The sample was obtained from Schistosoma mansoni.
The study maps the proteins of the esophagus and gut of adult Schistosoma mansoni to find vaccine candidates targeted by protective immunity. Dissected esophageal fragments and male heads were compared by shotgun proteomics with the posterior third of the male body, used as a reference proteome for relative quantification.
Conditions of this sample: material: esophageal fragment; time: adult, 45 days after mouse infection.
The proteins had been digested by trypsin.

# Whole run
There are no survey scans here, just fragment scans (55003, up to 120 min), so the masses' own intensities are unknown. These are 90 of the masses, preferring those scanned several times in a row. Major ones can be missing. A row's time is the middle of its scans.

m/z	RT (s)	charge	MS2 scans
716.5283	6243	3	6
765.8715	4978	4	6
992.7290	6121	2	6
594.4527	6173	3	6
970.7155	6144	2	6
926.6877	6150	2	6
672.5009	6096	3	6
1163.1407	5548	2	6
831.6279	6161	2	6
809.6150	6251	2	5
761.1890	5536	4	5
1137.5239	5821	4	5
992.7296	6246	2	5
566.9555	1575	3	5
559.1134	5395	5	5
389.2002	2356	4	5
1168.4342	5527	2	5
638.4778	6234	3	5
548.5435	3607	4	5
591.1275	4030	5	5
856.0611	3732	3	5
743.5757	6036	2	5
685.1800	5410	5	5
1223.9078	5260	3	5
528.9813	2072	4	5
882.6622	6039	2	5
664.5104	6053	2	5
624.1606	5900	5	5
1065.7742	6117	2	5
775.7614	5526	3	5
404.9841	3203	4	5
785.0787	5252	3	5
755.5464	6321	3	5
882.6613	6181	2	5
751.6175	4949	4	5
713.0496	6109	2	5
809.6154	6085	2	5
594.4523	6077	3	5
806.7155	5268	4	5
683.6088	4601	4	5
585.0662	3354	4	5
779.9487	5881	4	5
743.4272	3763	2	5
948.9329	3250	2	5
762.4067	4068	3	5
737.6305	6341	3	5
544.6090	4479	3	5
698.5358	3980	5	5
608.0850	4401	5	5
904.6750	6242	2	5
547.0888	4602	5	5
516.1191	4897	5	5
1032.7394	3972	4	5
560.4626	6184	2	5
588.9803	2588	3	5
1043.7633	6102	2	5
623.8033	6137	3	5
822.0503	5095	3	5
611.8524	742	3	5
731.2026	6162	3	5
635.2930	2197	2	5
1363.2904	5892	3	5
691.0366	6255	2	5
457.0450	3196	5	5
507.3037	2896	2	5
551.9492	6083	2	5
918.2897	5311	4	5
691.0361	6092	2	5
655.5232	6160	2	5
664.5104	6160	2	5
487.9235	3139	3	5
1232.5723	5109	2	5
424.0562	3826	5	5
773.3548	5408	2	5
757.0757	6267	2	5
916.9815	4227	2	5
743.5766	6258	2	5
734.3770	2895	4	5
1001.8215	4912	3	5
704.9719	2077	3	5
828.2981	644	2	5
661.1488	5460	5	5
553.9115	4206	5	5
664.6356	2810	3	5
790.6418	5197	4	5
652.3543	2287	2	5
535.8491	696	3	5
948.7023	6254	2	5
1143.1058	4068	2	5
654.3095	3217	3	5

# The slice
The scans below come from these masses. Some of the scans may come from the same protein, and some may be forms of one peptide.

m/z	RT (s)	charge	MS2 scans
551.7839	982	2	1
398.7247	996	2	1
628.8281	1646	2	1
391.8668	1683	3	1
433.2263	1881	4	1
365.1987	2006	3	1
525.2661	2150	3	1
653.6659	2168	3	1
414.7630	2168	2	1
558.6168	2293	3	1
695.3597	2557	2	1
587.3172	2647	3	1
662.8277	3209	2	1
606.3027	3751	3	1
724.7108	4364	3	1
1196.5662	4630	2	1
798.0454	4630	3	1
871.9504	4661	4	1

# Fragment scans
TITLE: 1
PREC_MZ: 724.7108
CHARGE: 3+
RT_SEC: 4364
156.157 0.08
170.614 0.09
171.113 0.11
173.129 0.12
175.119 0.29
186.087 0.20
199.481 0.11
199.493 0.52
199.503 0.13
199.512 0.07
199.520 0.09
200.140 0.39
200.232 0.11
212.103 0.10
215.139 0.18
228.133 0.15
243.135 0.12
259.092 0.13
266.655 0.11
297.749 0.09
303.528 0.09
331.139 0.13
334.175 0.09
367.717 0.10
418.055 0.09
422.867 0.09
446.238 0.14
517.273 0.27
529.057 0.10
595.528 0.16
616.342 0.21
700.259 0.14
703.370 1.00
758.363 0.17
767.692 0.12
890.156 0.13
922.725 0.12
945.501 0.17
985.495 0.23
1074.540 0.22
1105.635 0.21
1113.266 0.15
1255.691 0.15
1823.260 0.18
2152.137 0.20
Best candidate: NLKSDLNEALEELSVANNAK
ID confidence: fairly high
From: Paramyosin (A0A3Q0KFC9)
Matched peaks: {"200.140": "a2", "228.133": "b2", "446.238": "y4", "517.273": "y5", "616.342": "y6", "703.370": "y7", "945.501": "y9", "985.495": "b9", "1074.540": "y10"}

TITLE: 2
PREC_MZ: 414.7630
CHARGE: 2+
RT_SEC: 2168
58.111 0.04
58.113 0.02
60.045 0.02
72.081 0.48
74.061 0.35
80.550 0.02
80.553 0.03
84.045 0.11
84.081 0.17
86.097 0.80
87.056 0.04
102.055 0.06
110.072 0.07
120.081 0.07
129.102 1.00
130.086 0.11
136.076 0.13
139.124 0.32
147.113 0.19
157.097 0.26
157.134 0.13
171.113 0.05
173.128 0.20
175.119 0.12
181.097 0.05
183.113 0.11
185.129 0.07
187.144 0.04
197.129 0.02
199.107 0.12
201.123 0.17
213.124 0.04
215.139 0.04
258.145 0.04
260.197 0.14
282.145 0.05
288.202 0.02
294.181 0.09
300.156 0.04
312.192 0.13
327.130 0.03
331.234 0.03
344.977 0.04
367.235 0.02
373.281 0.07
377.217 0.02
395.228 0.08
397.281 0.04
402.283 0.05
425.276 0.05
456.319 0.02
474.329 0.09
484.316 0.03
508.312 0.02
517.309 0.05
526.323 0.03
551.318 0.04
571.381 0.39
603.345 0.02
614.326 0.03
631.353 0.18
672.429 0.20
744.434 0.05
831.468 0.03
Best candidate: GVTPTILK
ID confidence: high
From: Citrate transport protein (A0A5K4EQY2)
Matched peaks: {"72.081": "imm V", "74.061": "imm T", "84.081": "imm K-NH3", "86.097": "imm L/I", "129.102": "a2", "130.086": "y1-NH3", "147.113": "y1", "157.097": "b2", "171.113": "internal TP-CO", "173.128": "internal VT-CO", "181.097": "internal TP-H2O", "183.113": "internal VT-H2O", "187.144": "internal TI-CO", "197.129": "internal TI-H2O", "199.107": "internal TP", "201.123": "internal VT", "215.139": "internal TI", "258.145": "b3", "260.197": "y2", "282.145": "internal TPT-H2O", "294.181": "internal PTI-H2O", "300.156": "internal TPT", "312.192": "internal PTI", "373.281": "y3", "425.276": "internal PTIL", "456.319": "y4-H2O", "474.329": "y4", "551.318": "b6-H2O", "571.381": "y5", "672.429": "y6"}

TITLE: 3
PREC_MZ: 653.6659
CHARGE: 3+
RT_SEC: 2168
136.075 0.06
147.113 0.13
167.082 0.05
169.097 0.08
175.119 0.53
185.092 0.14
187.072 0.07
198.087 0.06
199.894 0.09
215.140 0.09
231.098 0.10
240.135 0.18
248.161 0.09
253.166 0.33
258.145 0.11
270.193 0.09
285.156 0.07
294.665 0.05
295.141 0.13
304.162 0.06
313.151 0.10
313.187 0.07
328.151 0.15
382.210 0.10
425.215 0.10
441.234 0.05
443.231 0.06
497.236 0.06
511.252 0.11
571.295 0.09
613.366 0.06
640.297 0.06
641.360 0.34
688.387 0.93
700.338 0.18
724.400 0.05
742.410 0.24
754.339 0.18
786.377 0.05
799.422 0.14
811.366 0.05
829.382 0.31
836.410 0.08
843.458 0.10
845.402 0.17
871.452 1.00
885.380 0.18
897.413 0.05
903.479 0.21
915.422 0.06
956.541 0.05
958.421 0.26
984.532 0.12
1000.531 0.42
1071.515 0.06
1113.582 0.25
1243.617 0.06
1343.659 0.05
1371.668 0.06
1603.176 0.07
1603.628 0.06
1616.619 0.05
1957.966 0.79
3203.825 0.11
Best candidate: IRELETELEEEQRER
ID confidence: high
From: Paramyosin (A0A3Q0KFC9)
Matched peaks: {"175.119": "y1", "231.098": "internal ET", "253.166": "b2-NH3", "270.193": "b2", "294.665": "y4^2", "304.162": "y2", "382.210": "b3-NH3", "443.231": "y3-NH3", "571.295": "y4-NH3", "613.366": "a5", "641.360": "b5", "700.338": "y5-NH3", "724.400": "b6-H2O", "742.410": "b6", "829.382": "y6-NH3", "843.458": "a7", "845.402": "y13^2", "871.452": "b7", "956.541": "a8", "958.421": "y7-NH3", "984.532": "b8", "1071.515": "y8-NH3", "1113.582": "b9", "1371.668": "b11"}

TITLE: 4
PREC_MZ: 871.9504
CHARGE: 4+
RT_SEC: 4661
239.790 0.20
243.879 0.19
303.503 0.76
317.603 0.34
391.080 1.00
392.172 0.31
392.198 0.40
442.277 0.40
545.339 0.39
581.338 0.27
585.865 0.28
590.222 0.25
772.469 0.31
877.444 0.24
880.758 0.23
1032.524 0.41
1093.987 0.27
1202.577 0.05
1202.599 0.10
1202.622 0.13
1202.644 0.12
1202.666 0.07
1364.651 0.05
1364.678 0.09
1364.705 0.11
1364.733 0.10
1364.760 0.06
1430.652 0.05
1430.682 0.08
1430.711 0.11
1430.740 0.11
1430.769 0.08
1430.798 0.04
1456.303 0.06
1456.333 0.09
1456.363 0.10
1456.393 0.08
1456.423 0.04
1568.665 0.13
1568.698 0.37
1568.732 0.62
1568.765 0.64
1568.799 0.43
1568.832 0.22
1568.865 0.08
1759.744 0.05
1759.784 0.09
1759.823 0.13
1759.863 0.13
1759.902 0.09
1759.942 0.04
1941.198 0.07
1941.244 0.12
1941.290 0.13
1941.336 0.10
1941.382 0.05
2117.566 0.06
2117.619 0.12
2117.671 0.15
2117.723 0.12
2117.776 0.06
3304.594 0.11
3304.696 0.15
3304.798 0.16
Best candidate: none found

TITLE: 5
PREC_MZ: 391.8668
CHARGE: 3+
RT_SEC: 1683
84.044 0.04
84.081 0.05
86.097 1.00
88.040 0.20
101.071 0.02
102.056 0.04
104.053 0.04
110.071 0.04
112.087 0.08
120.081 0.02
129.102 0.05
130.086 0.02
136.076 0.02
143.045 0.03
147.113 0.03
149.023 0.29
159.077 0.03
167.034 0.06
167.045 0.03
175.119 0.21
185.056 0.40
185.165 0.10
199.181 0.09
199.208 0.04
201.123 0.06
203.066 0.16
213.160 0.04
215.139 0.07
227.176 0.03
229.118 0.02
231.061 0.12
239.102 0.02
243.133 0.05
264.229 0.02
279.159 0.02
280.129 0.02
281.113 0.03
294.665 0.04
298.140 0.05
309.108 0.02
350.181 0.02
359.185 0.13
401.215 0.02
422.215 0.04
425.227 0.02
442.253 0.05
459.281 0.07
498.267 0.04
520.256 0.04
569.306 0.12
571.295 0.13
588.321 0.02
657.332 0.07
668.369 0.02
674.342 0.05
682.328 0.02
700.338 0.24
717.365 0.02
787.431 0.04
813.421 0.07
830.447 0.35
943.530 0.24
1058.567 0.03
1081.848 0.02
Best candidate: DDLLEEQRR
ID confidence: high
From: Paramyosin (A0A3Q0KFC9)
Matched peaks: {"84.044": "imm E-H2O", "86.097": "imm L/I", "88.040": "a1", "101.071": "imm Q", "102.056": "imm E", "112.087": "imm R-NH3", "175.119": "y1", "199.181": "internal LL-CO", "201.123": "internal DL-CO", "203.066": "a2", "215.139": "internal LE-CO", "227.176": "internal LL", "229.118": "internal DL", "231.061": "b2", "243.133": "internal LE", "294.665": "y4^2", "350.181": "y5-H2O^2", "359.185": "y5^2", "442.253": "y3-NH3", "459.281": "y3", "571.295": "y4-NH3", "588.321": "y4", "700.338": "y5-NH3", "717.365": "y5", "813.421": "y6-NH3", "830.447": "y6", "943.530": "y7", "1058.567": "y8"}
Probable second peptide in the scan: IVAPPER (2+, m/z 391.23): b2 213.160, y3 401.215, y4 498.267, y5 569.306, y6 668.369

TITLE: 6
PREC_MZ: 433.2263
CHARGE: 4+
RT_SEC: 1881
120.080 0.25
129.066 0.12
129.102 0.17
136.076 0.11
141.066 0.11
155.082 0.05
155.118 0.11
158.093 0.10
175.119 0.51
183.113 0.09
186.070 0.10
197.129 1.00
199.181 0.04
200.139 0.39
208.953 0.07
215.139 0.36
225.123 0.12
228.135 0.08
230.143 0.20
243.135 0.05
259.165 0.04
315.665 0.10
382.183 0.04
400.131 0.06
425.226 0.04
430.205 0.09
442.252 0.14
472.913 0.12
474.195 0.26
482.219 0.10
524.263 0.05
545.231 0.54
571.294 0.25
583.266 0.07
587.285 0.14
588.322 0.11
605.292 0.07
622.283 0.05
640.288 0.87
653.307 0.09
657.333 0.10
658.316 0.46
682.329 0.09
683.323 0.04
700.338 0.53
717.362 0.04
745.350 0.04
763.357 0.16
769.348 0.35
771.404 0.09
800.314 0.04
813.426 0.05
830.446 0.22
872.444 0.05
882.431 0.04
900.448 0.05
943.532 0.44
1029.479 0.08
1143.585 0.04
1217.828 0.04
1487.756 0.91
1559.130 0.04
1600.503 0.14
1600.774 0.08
Compared with scan 5, the neutral mass is about 556.30 Da heavier. Shared peaks include scan 5's y1, y4, y5, y6 and y7.
Best candidate: ELASRDDLLEEQRR
ID confidence: high
From: Paramyosin (A0A3Q0KFC9)
Matched peaks: {"158.093": "y1-NH3", "175.119": "y1", "215.139": "a2", "225.123": "b2-H2O", "230.143": "y3^2", "243.135": "b2", "430.205": "internal ASRD", "442.252": "y3-NH3", "472.913": "y11^3", "474.195": "internal SRDD", "571.294": "y4-NH3", "588.322": "y4", "700.338": "b12^2", "717.362": "y5", "769.348": "b7-H2O", "813.426": "y6-NH3", "830.446": "y6", "872.444": "a8", "882.431": "b8-H2O", "900.448": "b8", "943.532": "y7", "1487.756": "y12"}

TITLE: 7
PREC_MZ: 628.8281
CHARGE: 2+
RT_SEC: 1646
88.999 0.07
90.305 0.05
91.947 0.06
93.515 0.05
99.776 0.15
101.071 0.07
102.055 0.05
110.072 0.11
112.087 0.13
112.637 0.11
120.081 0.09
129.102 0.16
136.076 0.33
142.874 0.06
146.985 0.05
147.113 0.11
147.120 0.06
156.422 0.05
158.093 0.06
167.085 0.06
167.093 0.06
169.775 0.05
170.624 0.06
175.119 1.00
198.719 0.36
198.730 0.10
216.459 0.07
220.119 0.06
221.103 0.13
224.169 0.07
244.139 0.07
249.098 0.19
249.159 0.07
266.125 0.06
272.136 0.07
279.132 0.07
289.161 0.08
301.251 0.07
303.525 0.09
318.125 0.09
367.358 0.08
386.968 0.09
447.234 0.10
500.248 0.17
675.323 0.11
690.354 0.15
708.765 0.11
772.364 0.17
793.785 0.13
Best candidate: none found

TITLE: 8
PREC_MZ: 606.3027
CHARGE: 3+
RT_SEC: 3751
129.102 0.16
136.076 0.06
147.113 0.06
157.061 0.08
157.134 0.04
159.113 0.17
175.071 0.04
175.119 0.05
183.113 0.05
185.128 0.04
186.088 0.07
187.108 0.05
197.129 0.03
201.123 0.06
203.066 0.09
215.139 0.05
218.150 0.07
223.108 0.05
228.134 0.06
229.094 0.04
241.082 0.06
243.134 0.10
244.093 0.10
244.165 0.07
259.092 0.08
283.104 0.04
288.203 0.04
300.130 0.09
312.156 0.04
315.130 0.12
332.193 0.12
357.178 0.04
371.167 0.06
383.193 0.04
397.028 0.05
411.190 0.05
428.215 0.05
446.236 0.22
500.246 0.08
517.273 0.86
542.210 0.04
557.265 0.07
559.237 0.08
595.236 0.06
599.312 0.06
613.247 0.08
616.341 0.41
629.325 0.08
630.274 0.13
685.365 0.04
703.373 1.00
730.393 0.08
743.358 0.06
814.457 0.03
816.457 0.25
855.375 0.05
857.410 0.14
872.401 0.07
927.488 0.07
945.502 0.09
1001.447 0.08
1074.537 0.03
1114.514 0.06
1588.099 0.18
Relative to scan 1, this peptide measures about 355.22 Da lighter. The peaks in common include scan 1's y4, y5, y6, y7, y9 and y10. Shifted by that mass: scan 1's b9 to 630.274 (b6 here).
Best candidate: SDLNEALEELSVANNAK
ID confidence: high
From: Paramyosin (A0A3Q0KFC9)
Matched peaks: {"129.102": "y1-H2O", "147.113": "y1", "157.134": "internal AL-CO", "159.113": "internal SV-CO", "175.071": "a2", "185.128": "internal AL", "186.088": "internal AN", "187.108": "internal SV", "201.123": "y2-NH3", "203.066": "b2", "215.139": "internal LE-CO", "218.150": "y2", "228.134": "internal LN", "229.094": "internal NN", "241.082": "internal EE-H2O", "243.134": "internal LE", "244.093": "internal NE", "259.092": "internal EE", "300.130": "internal ANN", "315.130": "internal NEA", "332.193": "y3", "357.178": "internal LNE", "371.167": "internal ANNA", "428.215": "internal LNEA", "446.236": "y4", "500.246": "y5-NH3", "517.273": "y5", "542.210": "b5-NH3", "559.237": "b5", "599.312": "y6-NH3", "613.247": "b6-NH3", "616.341": "y6", "630.274": "b6", "685.365": "y7-H2O", "703.373": "y7", "743.358": "b7", "816.457": "y8", "855.375": "b8-NH3", "872.401": "b8", "927.488": "y9-H2O", "945.502": "y9", "1001.447": "b9", "1074.537": "y10"}

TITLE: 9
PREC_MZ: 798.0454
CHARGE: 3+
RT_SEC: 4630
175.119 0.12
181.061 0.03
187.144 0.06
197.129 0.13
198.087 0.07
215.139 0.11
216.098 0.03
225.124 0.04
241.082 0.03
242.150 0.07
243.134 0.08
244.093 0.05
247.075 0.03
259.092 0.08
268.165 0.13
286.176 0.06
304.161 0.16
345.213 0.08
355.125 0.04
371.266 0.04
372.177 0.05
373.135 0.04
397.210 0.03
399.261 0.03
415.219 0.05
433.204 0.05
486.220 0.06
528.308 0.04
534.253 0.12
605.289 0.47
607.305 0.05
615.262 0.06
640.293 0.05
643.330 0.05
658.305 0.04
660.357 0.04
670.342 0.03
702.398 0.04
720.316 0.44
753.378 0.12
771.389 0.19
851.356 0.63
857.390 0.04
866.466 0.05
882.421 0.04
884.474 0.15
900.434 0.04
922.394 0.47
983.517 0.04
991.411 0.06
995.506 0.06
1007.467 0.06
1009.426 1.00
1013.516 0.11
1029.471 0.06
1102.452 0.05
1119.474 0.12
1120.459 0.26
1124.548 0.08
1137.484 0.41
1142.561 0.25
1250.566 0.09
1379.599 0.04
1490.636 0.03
Best candidate: ITALEDQLEEIQSAMDATEER
ID confidence: high
From: Paramyosin (A0A3Q0KFC9)
Matched peaks: {"175.119": "y1", "187.144": "a2", "197.129": "b2-H2O", "198.087": "internal QS-H2O", "215.139": "b2", "216.098": "internal QS", "225.124": "internal LE-H2O", "241.082": "internal EE-H2O", "242.150": "internal QL", "243.134": "internal LE", "244.093": "internal DQ", "247.075": "internal MD", "259.092": "internal EE", "268.165": "b3-H2O", "286.176": "b3", "304.161": "y2", "355.125": "internal EDQ-H2O", "371.266": "a4", "372.177": "internal LEE", "373.135": "internal EDQ", "399.261": "b4", "415.219": "internal TALE", "433.204": "y3", "486.220": "internal LEDQ", "528.308": "b5", "534.253": "y4", "605.289": "y5", "643.330": "b6", "720.316": "y6", "753.378": "b7-H2O", "771.389": "b7", "851.356": "y7", "866.466": "b8-H2O", "884.474": "b8", "922.394": "y8", "991.411": "y9-H2O", "995.506": "b9-H2O", "1009.426": "y9", "1013.516": "b9", "1119.474": "y10-H2O", "1120.459": "y10-NH3", "1124.548": "b10-H2O", "1137.484": "y10", "1142.561": "b10", "1250.566": "y11", "1379.599": "y12", "1490.636": "y13-H2O"}

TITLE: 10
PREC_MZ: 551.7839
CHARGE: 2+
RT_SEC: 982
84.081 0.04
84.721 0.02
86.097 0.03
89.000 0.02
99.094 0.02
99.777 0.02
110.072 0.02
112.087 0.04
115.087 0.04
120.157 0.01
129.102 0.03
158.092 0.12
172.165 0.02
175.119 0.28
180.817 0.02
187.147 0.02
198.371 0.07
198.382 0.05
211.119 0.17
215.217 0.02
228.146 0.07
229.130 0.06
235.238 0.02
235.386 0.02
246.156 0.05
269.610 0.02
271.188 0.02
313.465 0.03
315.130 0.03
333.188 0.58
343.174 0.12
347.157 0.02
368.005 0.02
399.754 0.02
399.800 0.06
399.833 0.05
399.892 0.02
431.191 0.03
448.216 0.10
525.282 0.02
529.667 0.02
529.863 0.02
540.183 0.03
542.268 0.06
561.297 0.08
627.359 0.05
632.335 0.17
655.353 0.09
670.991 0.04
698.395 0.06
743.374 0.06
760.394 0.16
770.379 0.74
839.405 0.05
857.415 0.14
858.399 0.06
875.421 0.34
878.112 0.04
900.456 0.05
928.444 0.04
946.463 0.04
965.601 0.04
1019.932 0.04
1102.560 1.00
Best candidate: ARDQAIDSAR
ID confidence: high
From: Paramyosin (A0A3Q0KFC9)
Matched peaks: {"86.097": "imm L/I", "112.087": "imm R-NH3", "158.092": "y1-NH3", "175.119": "y1", "211.119": "b2-NH3", "228.146": "b2", "229.130": "y2-NH3", "246.156": "y2", "315.130": "internal DQA", "333.188": "y3", "343.174": "b3", "431.191": "y4-NH3", "448.216": "y4", "542.268": "b5", "561.297": "y5", "627.359": "a6", "632.335": "y6", "655.353": "b6", "743.374": "y7-NH3", "760.394": "y7", "770.379": "b7", "839.405": "b8-H2O", "857.415": "b8", "858.399": "y8-NH3", "875.421": "y8", "900.456": "a9", "928.444": "b9", "1102.560": "prec"}

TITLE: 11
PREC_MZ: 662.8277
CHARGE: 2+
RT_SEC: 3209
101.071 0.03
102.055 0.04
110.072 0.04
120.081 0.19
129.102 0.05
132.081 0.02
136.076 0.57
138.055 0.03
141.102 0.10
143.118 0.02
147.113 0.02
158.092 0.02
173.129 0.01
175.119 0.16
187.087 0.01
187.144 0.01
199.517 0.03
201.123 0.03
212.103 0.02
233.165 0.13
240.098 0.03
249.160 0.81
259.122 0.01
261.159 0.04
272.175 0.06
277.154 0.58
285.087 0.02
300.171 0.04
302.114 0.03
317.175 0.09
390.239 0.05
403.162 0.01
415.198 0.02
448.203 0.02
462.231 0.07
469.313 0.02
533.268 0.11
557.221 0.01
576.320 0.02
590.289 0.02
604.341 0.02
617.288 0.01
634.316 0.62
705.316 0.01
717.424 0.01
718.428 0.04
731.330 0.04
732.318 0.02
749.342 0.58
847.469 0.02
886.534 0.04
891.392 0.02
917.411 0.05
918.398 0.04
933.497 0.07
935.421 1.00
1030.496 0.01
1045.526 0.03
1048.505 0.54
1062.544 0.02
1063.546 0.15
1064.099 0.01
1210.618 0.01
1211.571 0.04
Best candidate: LYIWDTAGTER
ID confidence: high
From: Rab, putative (A0A3Q0KSM1)
Matched peaks: {"102.055": "imm E", "136.076": "imm Y", "158.092": "y1-NH3", "175.119": "y1", "249.160": "a2", "272.175": "internal IW-CO", "277.154": "b2", "300.171": "internal IW", "302.114": "internal WD", "390.239": "b3", "403.162": "internal WDT", "415.198": "internal IWD", "462.231": "y4", "533.268": "y5", "576.320": "b4", "617.288": "y6-NH3", "634.316": "y6", "731.330": "y7-H2O", "732.318": "y7-NH3", "749.342": "y7", "917.411": "y8-H2O", "918.398": "y8-NH3", "935.421": "y8", "1030.496": "y9-H2O", "1048.505": "y9", "1211.571": "y10"}

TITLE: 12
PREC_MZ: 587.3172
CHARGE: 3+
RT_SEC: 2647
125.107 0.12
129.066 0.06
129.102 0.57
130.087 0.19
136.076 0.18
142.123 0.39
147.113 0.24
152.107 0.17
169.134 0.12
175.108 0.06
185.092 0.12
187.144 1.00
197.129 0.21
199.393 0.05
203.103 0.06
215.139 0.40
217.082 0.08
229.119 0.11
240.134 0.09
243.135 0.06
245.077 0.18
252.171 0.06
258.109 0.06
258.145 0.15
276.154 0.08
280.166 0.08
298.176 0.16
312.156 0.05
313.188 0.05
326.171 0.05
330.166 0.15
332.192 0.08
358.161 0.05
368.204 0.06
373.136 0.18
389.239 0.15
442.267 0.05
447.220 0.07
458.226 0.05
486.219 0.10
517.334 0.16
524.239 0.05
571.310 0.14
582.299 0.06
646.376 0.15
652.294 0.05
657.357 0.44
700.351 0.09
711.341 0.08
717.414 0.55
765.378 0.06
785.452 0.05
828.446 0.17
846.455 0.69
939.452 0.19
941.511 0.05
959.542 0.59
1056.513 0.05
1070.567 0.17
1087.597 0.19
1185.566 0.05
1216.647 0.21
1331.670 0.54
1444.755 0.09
Best candidate: LTTLDEQLEAEKLEK
ID confidence: high
From: Paramyosin (A0A3Q0KFC9)
Matched peaks: {"129.102": "y1-H2O", "130.087": "y1-NH3", "147.113": "y1", "175.108": "internal TT-CO", "185.092": "internal TT-H2O", "187.144": "a2", "197.129": "b2-H2O", "203.103": "internal TT", "215.139": "b2", "217.082": "internal DE-CO", "229.119": "internal LD", "243.135": "internal LE", "245.077": "internal DE", "258.109": "internal EQ", "258.145": "y2-H2O", "276.154": "y2", "298.176": "b3-H2O", "312.156": "internal TLD-H2O", "330.166": "internal TLD", "358.161": "internal LDE", "373.136": "internal DEQ", "389.239": "y3", "442.267": "internal AEKL", "458.226": "internal EAEK", "486.219": "internal LDEQ", "517.334": "y4", "646.376": "y5", "717.414": "y6", "828.446": "y7-H2O", "846.455": "y7", "959.542": "y8", "1070.567": "y9-NH3", "1087.597": "y9", "1216.647": "y10", "1331.670": "y11", "1444.755": "y12"}

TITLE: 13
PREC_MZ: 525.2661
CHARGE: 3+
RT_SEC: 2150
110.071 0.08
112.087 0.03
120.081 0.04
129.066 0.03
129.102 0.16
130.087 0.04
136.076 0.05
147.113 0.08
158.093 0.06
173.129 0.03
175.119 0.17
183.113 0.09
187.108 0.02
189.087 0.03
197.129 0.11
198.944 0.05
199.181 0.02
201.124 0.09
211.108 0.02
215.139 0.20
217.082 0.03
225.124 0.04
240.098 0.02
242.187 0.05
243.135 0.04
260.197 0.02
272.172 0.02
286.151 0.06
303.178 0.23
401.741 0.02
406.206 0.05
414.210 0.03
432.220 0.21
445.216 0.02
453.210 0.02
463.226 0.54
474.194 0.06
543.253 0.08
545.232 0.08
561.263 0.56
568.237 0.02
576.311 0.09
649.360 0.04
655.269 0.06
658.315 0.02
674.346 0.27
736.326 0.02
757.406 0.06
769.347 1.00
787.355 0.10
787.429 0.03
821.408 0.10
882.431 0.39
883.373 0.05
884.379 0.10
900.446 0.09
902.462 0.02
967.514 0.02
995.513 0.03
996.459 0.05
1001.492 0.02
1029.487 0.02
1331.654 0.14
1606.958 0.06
Compared with scan 6, this peptide measures about 156.10 Da lighter. Shared peaks include scan 6's b2, b8 and y1. Moved by the same mass: that scan's y4 to 432.220 (y3 here), y5 to 561.263 (y4 here), y6 to 674.346 (y5 here), y7 to 787.429 (y6 here), y12 to 1331.654 (y11 here).
Best candidate: ELASRDDLLEEQR
ID confidence: high
From: Paramyosin (A0A3Q0KFC9)
Matched peaks: {"112.087": "imm R-NH3", "158.093": "y1-NH3", "175.119": "y1", "215.139": "a2", "225.124": "b2-H2O", "243.135": "b2", "286.151": "y2-NH3", "303.178": "y2", "414.210": "y3-H2O", "432.220": "y3", "474.194": "internal SRDD", "543.253": "y4-H2O", "561.263": "y4", "674.346": "y5", "769.347": "b7-H2O", "787.355": "b7", "787.429": "y6", "882.431": "b8-H2O", "900.446": "b8", "902.462": "y7", "995.513": "b9-H2O", "1331.654": "y11"}
Probable second peptide in the scan: SEDVHSVELIGGSSR (3+, m/z 524.59): b2 217.082, y4 406.206, y5 463.226, b5 568.237, y6 576.311, b6 655.269, b9 996.459

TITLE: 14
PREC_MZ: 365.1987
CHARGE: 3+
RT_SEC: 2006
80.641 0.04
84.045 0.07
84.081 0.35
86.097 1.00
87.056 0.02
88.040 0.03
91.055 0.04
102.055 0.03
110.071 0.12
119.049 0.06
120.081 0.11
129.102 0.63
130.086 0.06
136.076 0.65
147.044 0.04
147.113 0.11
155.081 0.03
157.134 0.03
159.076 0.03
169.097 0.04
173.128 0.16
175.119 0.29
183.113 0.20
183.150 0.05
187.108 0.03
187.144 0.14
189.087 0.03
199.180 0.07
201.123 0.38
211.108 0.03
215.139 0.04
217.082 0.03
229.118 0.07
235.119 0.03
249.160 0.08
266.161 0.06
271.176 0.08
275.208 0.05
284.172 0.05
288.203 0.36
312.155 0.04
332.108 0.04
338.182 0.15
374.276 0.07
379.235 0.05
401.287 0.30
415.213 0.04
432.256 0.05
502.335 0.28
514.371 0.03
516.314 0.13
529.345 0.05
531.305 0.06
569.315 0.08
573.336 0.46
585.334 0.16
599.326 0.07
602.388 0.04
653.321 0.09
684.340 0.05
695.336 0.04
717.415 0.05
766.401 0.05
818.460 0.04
Best candidate: SVEVYDLLR
ID confidence: medium
From: Kelch-like protein 3 (A0A5K4EPT0), if the peptide is right
Matched peaks: {"84.045": "imm E-H2O", "86.097": "imm L/I", "88.040": "imm D", "102.055": "imm E", "136.076": "imm Y", "169.097": "b2-H2O", "175.119": "y1", "187.108": "b2", "271.176": "y2-NH3", "288.203": "y2", "401.287": "y3", "516.314": "y4"}
Probable second peptide in the scan: YLTDDIVKK (3+, m/z 365.54): y1 147.113, y2 275.208, y3 374.276, y5 602.388, y6 717.415, y7 818.460

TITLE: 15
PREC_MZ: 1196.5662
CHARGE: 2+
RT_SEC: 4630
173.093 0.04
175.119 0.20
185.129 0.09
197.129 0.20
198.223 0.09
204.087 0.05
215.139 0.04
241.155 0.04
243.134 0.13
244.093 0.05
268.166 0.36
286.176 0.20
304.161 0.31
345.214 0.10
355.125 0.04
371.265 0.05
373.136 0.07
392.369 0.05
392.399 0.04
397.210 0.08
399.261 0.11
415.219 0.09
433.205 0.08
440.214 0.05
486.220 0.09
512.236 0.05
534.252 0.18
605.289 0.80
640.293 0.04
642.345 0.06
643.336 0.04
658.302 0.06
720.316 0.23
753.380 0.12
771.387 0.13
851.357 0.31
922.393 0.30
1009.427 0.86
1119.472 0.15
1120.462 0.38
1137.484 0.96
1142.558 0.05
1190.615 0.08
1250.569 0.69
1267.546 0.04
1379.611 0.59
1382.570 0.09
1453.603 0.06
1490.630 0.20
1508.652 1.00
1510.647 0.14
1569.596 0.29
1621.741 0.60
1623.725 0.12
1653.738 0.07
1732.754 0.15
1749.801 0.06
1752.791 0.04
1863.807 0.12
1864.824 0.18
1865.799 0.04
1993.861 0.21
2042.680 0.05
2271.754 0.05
Same neutral mass as scan 9, in a different charge state and at about the same time. Shared peaks include that scan's y5, y6, y7, y8, y9, y10, y11 and y12.
Best candidate: ITALEDQLEEIQSAMDATEER
ID confidence: high
From: Paramyosin (A0A3Q0KFC9)
Matched peaks: {"173.093": "internal TA", "175.119": "y1", "185.129": "internal AL", "197.129": "b2-H2O", "215.139": "b2", "243.134": "internal LE", "244.093": "internal DQ", "268.166": "b3-H2O", "286.176": "b3", "304.161": "y2", "355.125": "internal EDQ-H2O", "371.265": "a4", "373.136": "internal EDQ", "399.261": "b4", "415.219": "internal TALE", "433.205": "y3", "486.220": "internal LEDQ", "534.252": "y4", "605.289": "y5", "643.336": "b6", "720.316": "y6", "753.380": "b7-H2O", "771.387": "b7", "851.357": "y7", "922.393": "y8", "1009.427": "y9", "1119.472": "y10-H2O", "1120.462": "y10-NH3", "1137.484": "y10", "1142.558": "b10", "1250.569": "y11", "1379.611": "y12", "1490.630": "y13-H2O", "1508.652": "y13", "1621.741": "y14", "1749.801": "y15", "1864.824": "y16", "1993.861": "y17"}

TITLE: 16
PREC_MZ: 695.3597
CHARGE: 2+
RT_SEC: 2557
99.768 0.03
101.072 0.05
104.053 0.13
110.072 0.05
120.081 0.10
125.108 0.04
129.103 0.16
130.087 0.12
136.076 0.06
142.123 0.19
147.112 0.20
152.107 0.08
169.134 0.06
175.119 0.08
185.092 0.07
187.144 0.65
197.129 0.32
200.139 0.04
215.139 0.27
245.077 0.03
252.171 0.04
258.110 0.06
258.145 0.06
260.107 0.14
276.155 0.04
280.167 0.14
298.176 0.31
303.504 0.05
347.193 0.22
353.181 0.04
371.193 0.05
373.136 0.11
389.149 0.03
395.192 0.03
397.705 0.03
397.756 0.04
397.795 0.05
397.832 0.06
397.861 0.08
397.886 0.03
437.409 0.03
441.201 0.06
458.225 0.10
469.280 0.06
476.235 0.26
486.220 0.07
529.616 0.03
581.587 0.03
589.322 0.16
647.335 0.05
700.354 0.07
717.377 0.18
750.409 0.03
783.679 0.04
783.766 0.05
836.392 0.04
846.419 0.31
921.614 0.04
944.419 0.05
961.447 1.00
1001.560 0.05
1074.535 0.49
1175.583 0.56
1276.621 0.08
Compared with scan 12, the neutral mass is about 370.22 Da lighter. Shared peaks include scan 12's b2, y1 and y2. Moved by the same mass: scan 12's y6 to 347.193 (y3 here), y7 to 476.235 (y4 here), y8 to 589.322 (y5 here), y9 to 717.377 (y6 here), y10 to 846.419 (y7 here).
Best candidate: LTTLDEQLEAEK
ID confidence: high
From: Paramyosin (A0A3Q0KFC9)
Matched peaks: {"101.072": "imm Q", "129.103": "y1-H2O", "130.087": "y1-NH3", "147.112": "y1", "187.144": "a2", "197.129": "b2-H2O", "215.139": "b2", "245.077": "internal DE", "258.110": "internal EQ", "258.145": "y2-H2O", "276.155": "y2", "298.176": "b3-H2O", "347.193": "y3", "353.181": "internal EQL-H2O", "371.193": "internal EQL", "373.136": "internal DEQ", "458.225": "y4-H2O", "476.235": "y4", "486.220": "internal LDEQ", "589.322": "y5", "700.354": "y6-NH3", "717.377": "y6", "846.419": "y7", "944.419": "y8-NH3", "961.447": "y8", "1074.535": "y9", "1175.583": "y10", "1276.621": "y11"}

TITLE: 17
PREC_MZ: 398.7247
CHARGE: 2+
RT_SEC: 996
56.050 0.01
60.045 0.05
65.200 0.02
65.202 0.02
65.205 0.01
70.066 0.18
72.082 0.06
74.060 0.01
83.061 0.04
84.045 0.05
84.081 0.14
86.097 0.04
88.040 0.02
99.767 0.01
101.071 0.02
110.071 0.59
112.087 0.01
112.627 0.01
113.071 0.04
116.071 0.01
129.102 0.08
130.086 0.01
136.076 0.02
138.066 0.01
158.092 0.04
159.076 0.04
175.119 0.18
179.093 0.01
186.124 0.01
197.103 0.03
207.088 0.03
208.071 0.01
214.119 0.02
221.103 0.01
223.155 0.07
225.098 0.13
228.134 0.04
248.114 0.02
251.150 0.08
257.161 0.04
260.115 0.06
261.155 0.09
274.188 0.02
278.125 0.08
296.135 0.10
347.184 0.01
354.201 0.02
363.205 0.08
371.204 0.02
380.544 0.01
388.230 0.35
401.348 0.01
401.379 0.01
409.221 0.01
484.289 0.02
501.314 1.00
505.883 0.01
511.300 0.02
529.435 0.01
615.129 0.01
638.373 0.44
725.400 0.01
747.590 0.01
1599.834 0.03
Best candidate: ASHLNVR
ID confidence: high
From: Paramyosin (A0A3Q0KFC9)
Matched peaks: {"60.045": "imm S", "72.082": "imm V", "86.097": "imm L/I", "110.071": "imm H", "112.087": "imm R-NH3", "158.092": "y1-NH3", "159.076": "b2", "175.119": "y1", "186.124": "internal NV-CO", "197.103": "internal SH-CO", "207.088": "internal SH-H2O", "214.119": "internal NV", "223.155": "internal HL-CO", "225.098": "internal SH", "228.134": "internal LN", "251.150": "internal HL", "257.161": "y2-NH3", "274.188": "y2", "278.125": "b3-H2O", "296.135": "b3", "354.201": "y6-H2O^2", "363.205": "y6^2", "371.204": "y3-NH3", "388.230": "y3", "409.221": "b4", "484.289": "y4-NH3", "501.314": "y4", "638.373": "y5", "725.400": "y6"}

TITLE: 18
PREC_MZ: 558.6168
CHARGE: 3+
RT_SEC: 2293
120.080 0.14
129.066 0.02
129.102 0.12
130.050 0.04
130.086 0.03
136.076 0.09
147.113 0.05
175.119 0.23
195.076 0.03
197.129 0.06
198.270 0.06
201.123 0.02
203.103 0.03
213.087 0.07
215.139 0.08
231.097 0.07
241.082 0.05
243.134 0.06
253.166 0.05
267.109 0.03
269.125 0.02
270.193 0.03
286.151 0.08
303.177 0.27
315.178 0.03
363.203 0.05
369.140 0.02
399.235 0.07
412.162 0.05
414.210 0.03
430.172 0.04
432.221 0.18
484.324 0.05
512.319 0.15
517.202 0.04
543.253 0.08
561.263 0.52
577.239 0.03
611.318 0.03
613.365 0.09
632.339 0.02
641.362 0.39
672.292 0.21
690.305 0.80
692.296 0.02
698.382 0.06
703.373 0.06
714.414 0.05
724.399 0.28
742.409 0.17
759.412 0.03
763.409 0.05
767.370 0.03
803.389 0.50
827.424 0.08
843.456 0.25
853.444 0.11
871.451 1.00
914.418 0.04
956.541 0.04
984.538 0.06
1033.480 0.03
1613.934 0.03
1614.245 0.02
Compared with scan 3, this peptide measures about 285.15 Da lighter. Recurring here: that scan's b2, b5, b6, b7, b8 and y1.
Best candidate: IRELETELEEEQR
ID confidence: high
From: Paramyosin (A0A3Q0KFC9)
Matched peaks: {"175.119": "y1", "203.103": "internal ET-CO", "213.087": "internal ET-H2O", "215.139": "internal EL-CO", "231.097": "internal ET", "243.134": "internal EL", "253.166": "b2-NH3", "270.193": "b2", "286.151": "y2-NH3", "303.177": "y2", "399.235": "b3", "414.210": "y3-H2O", "432.221": "y3", "484.324": "a4", "512.319": "b4", "543.253": "y4-H2O", "561.263": "y4", "613.365": "a5", "641.362": "b5", "672.292": "y5-H2O", "690.305": "y5", "714.414": "a6", "724.399": "b6-H2O", "742.409": "b6", "803.389": "y6", "843.456": "a7", "853.444": "b7-H2O", "871.451": "b7", "914.418": "y7-H2O", "956.541": "a8", "984.538": "b8", "1033.480": "y8"}

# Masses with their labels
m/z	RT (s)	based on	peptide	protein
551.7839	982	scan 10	ARDQAIDSAR	Paramyosin (A0A3Q0KFC9)
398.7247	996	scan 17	ASHLNVR	Paramyosin (A0A3Q0KFC9)
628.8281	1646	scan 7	unknown	-
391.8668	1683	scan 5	DDLLEEQRR	Paramyosin (A0A3Q0KFC9)
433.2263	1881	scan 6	ELASRDDLLEEQRR	Paramyosin (A0A3Q0KFC9)
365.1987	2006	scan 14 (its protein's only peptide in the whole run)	SVEVYDLLR (uncertain)	Kelch-like protein 3 (A0A5K4EPT0), if the peptide is right (rests on one peptide)
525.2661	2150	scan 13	ELASRDDLLEEQR	Paramyosin (A0A3Q0KFC9)
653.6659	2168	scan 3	IRELETELEEEQRER	Paramyosin (A0A3Q0KFC9)
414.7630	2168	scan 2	GVTPTILK	Citrate transport protein (A0A5K4EQY2)
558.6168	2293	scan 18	IRELETELEEEQR	Paramyosin (A0A3Q0KFC9)
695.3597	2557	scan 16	LTTLDEQLEAEK	Paramyosin (A0A3Q0KFC9)
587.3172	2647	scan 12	LTTLDEQLEAEKLEK	Paramyosin (A0A3Q0KFC9)
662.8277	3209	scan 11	LYIWDTAGTER	Rab, putative (A0A3Q0KSM1)
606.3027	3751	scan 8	SDLNEALEELSVANNAK	Paramyosin (A0A3Q0KFC9)
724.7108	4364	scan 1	NLKSDLNEALEELSVANNAK	Paramyosin (A0A3Q0KFC9)
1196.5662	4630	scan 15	ITALEDQLEEIQSAMDATEER	Paramyosin (A0A3Q0KFC9)
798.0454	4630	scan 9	ITALEDQLEEIQSAMDATEER	Paramyosin (A0A3Q0KFC9)
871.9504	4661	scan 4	unknown	-

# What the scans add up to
- Scans 1, 3, 5, 6, 8, 9, 10, 12, 13, 15, 16, 17 and 18: 12 peptides of Paramyosin (A0A3Q0KFC9). These scans cover residues 1584-1597, 1603-1624, 1672-1681, 1710-1729, 1743-1763 and 1828-1842 of its 1994 residues.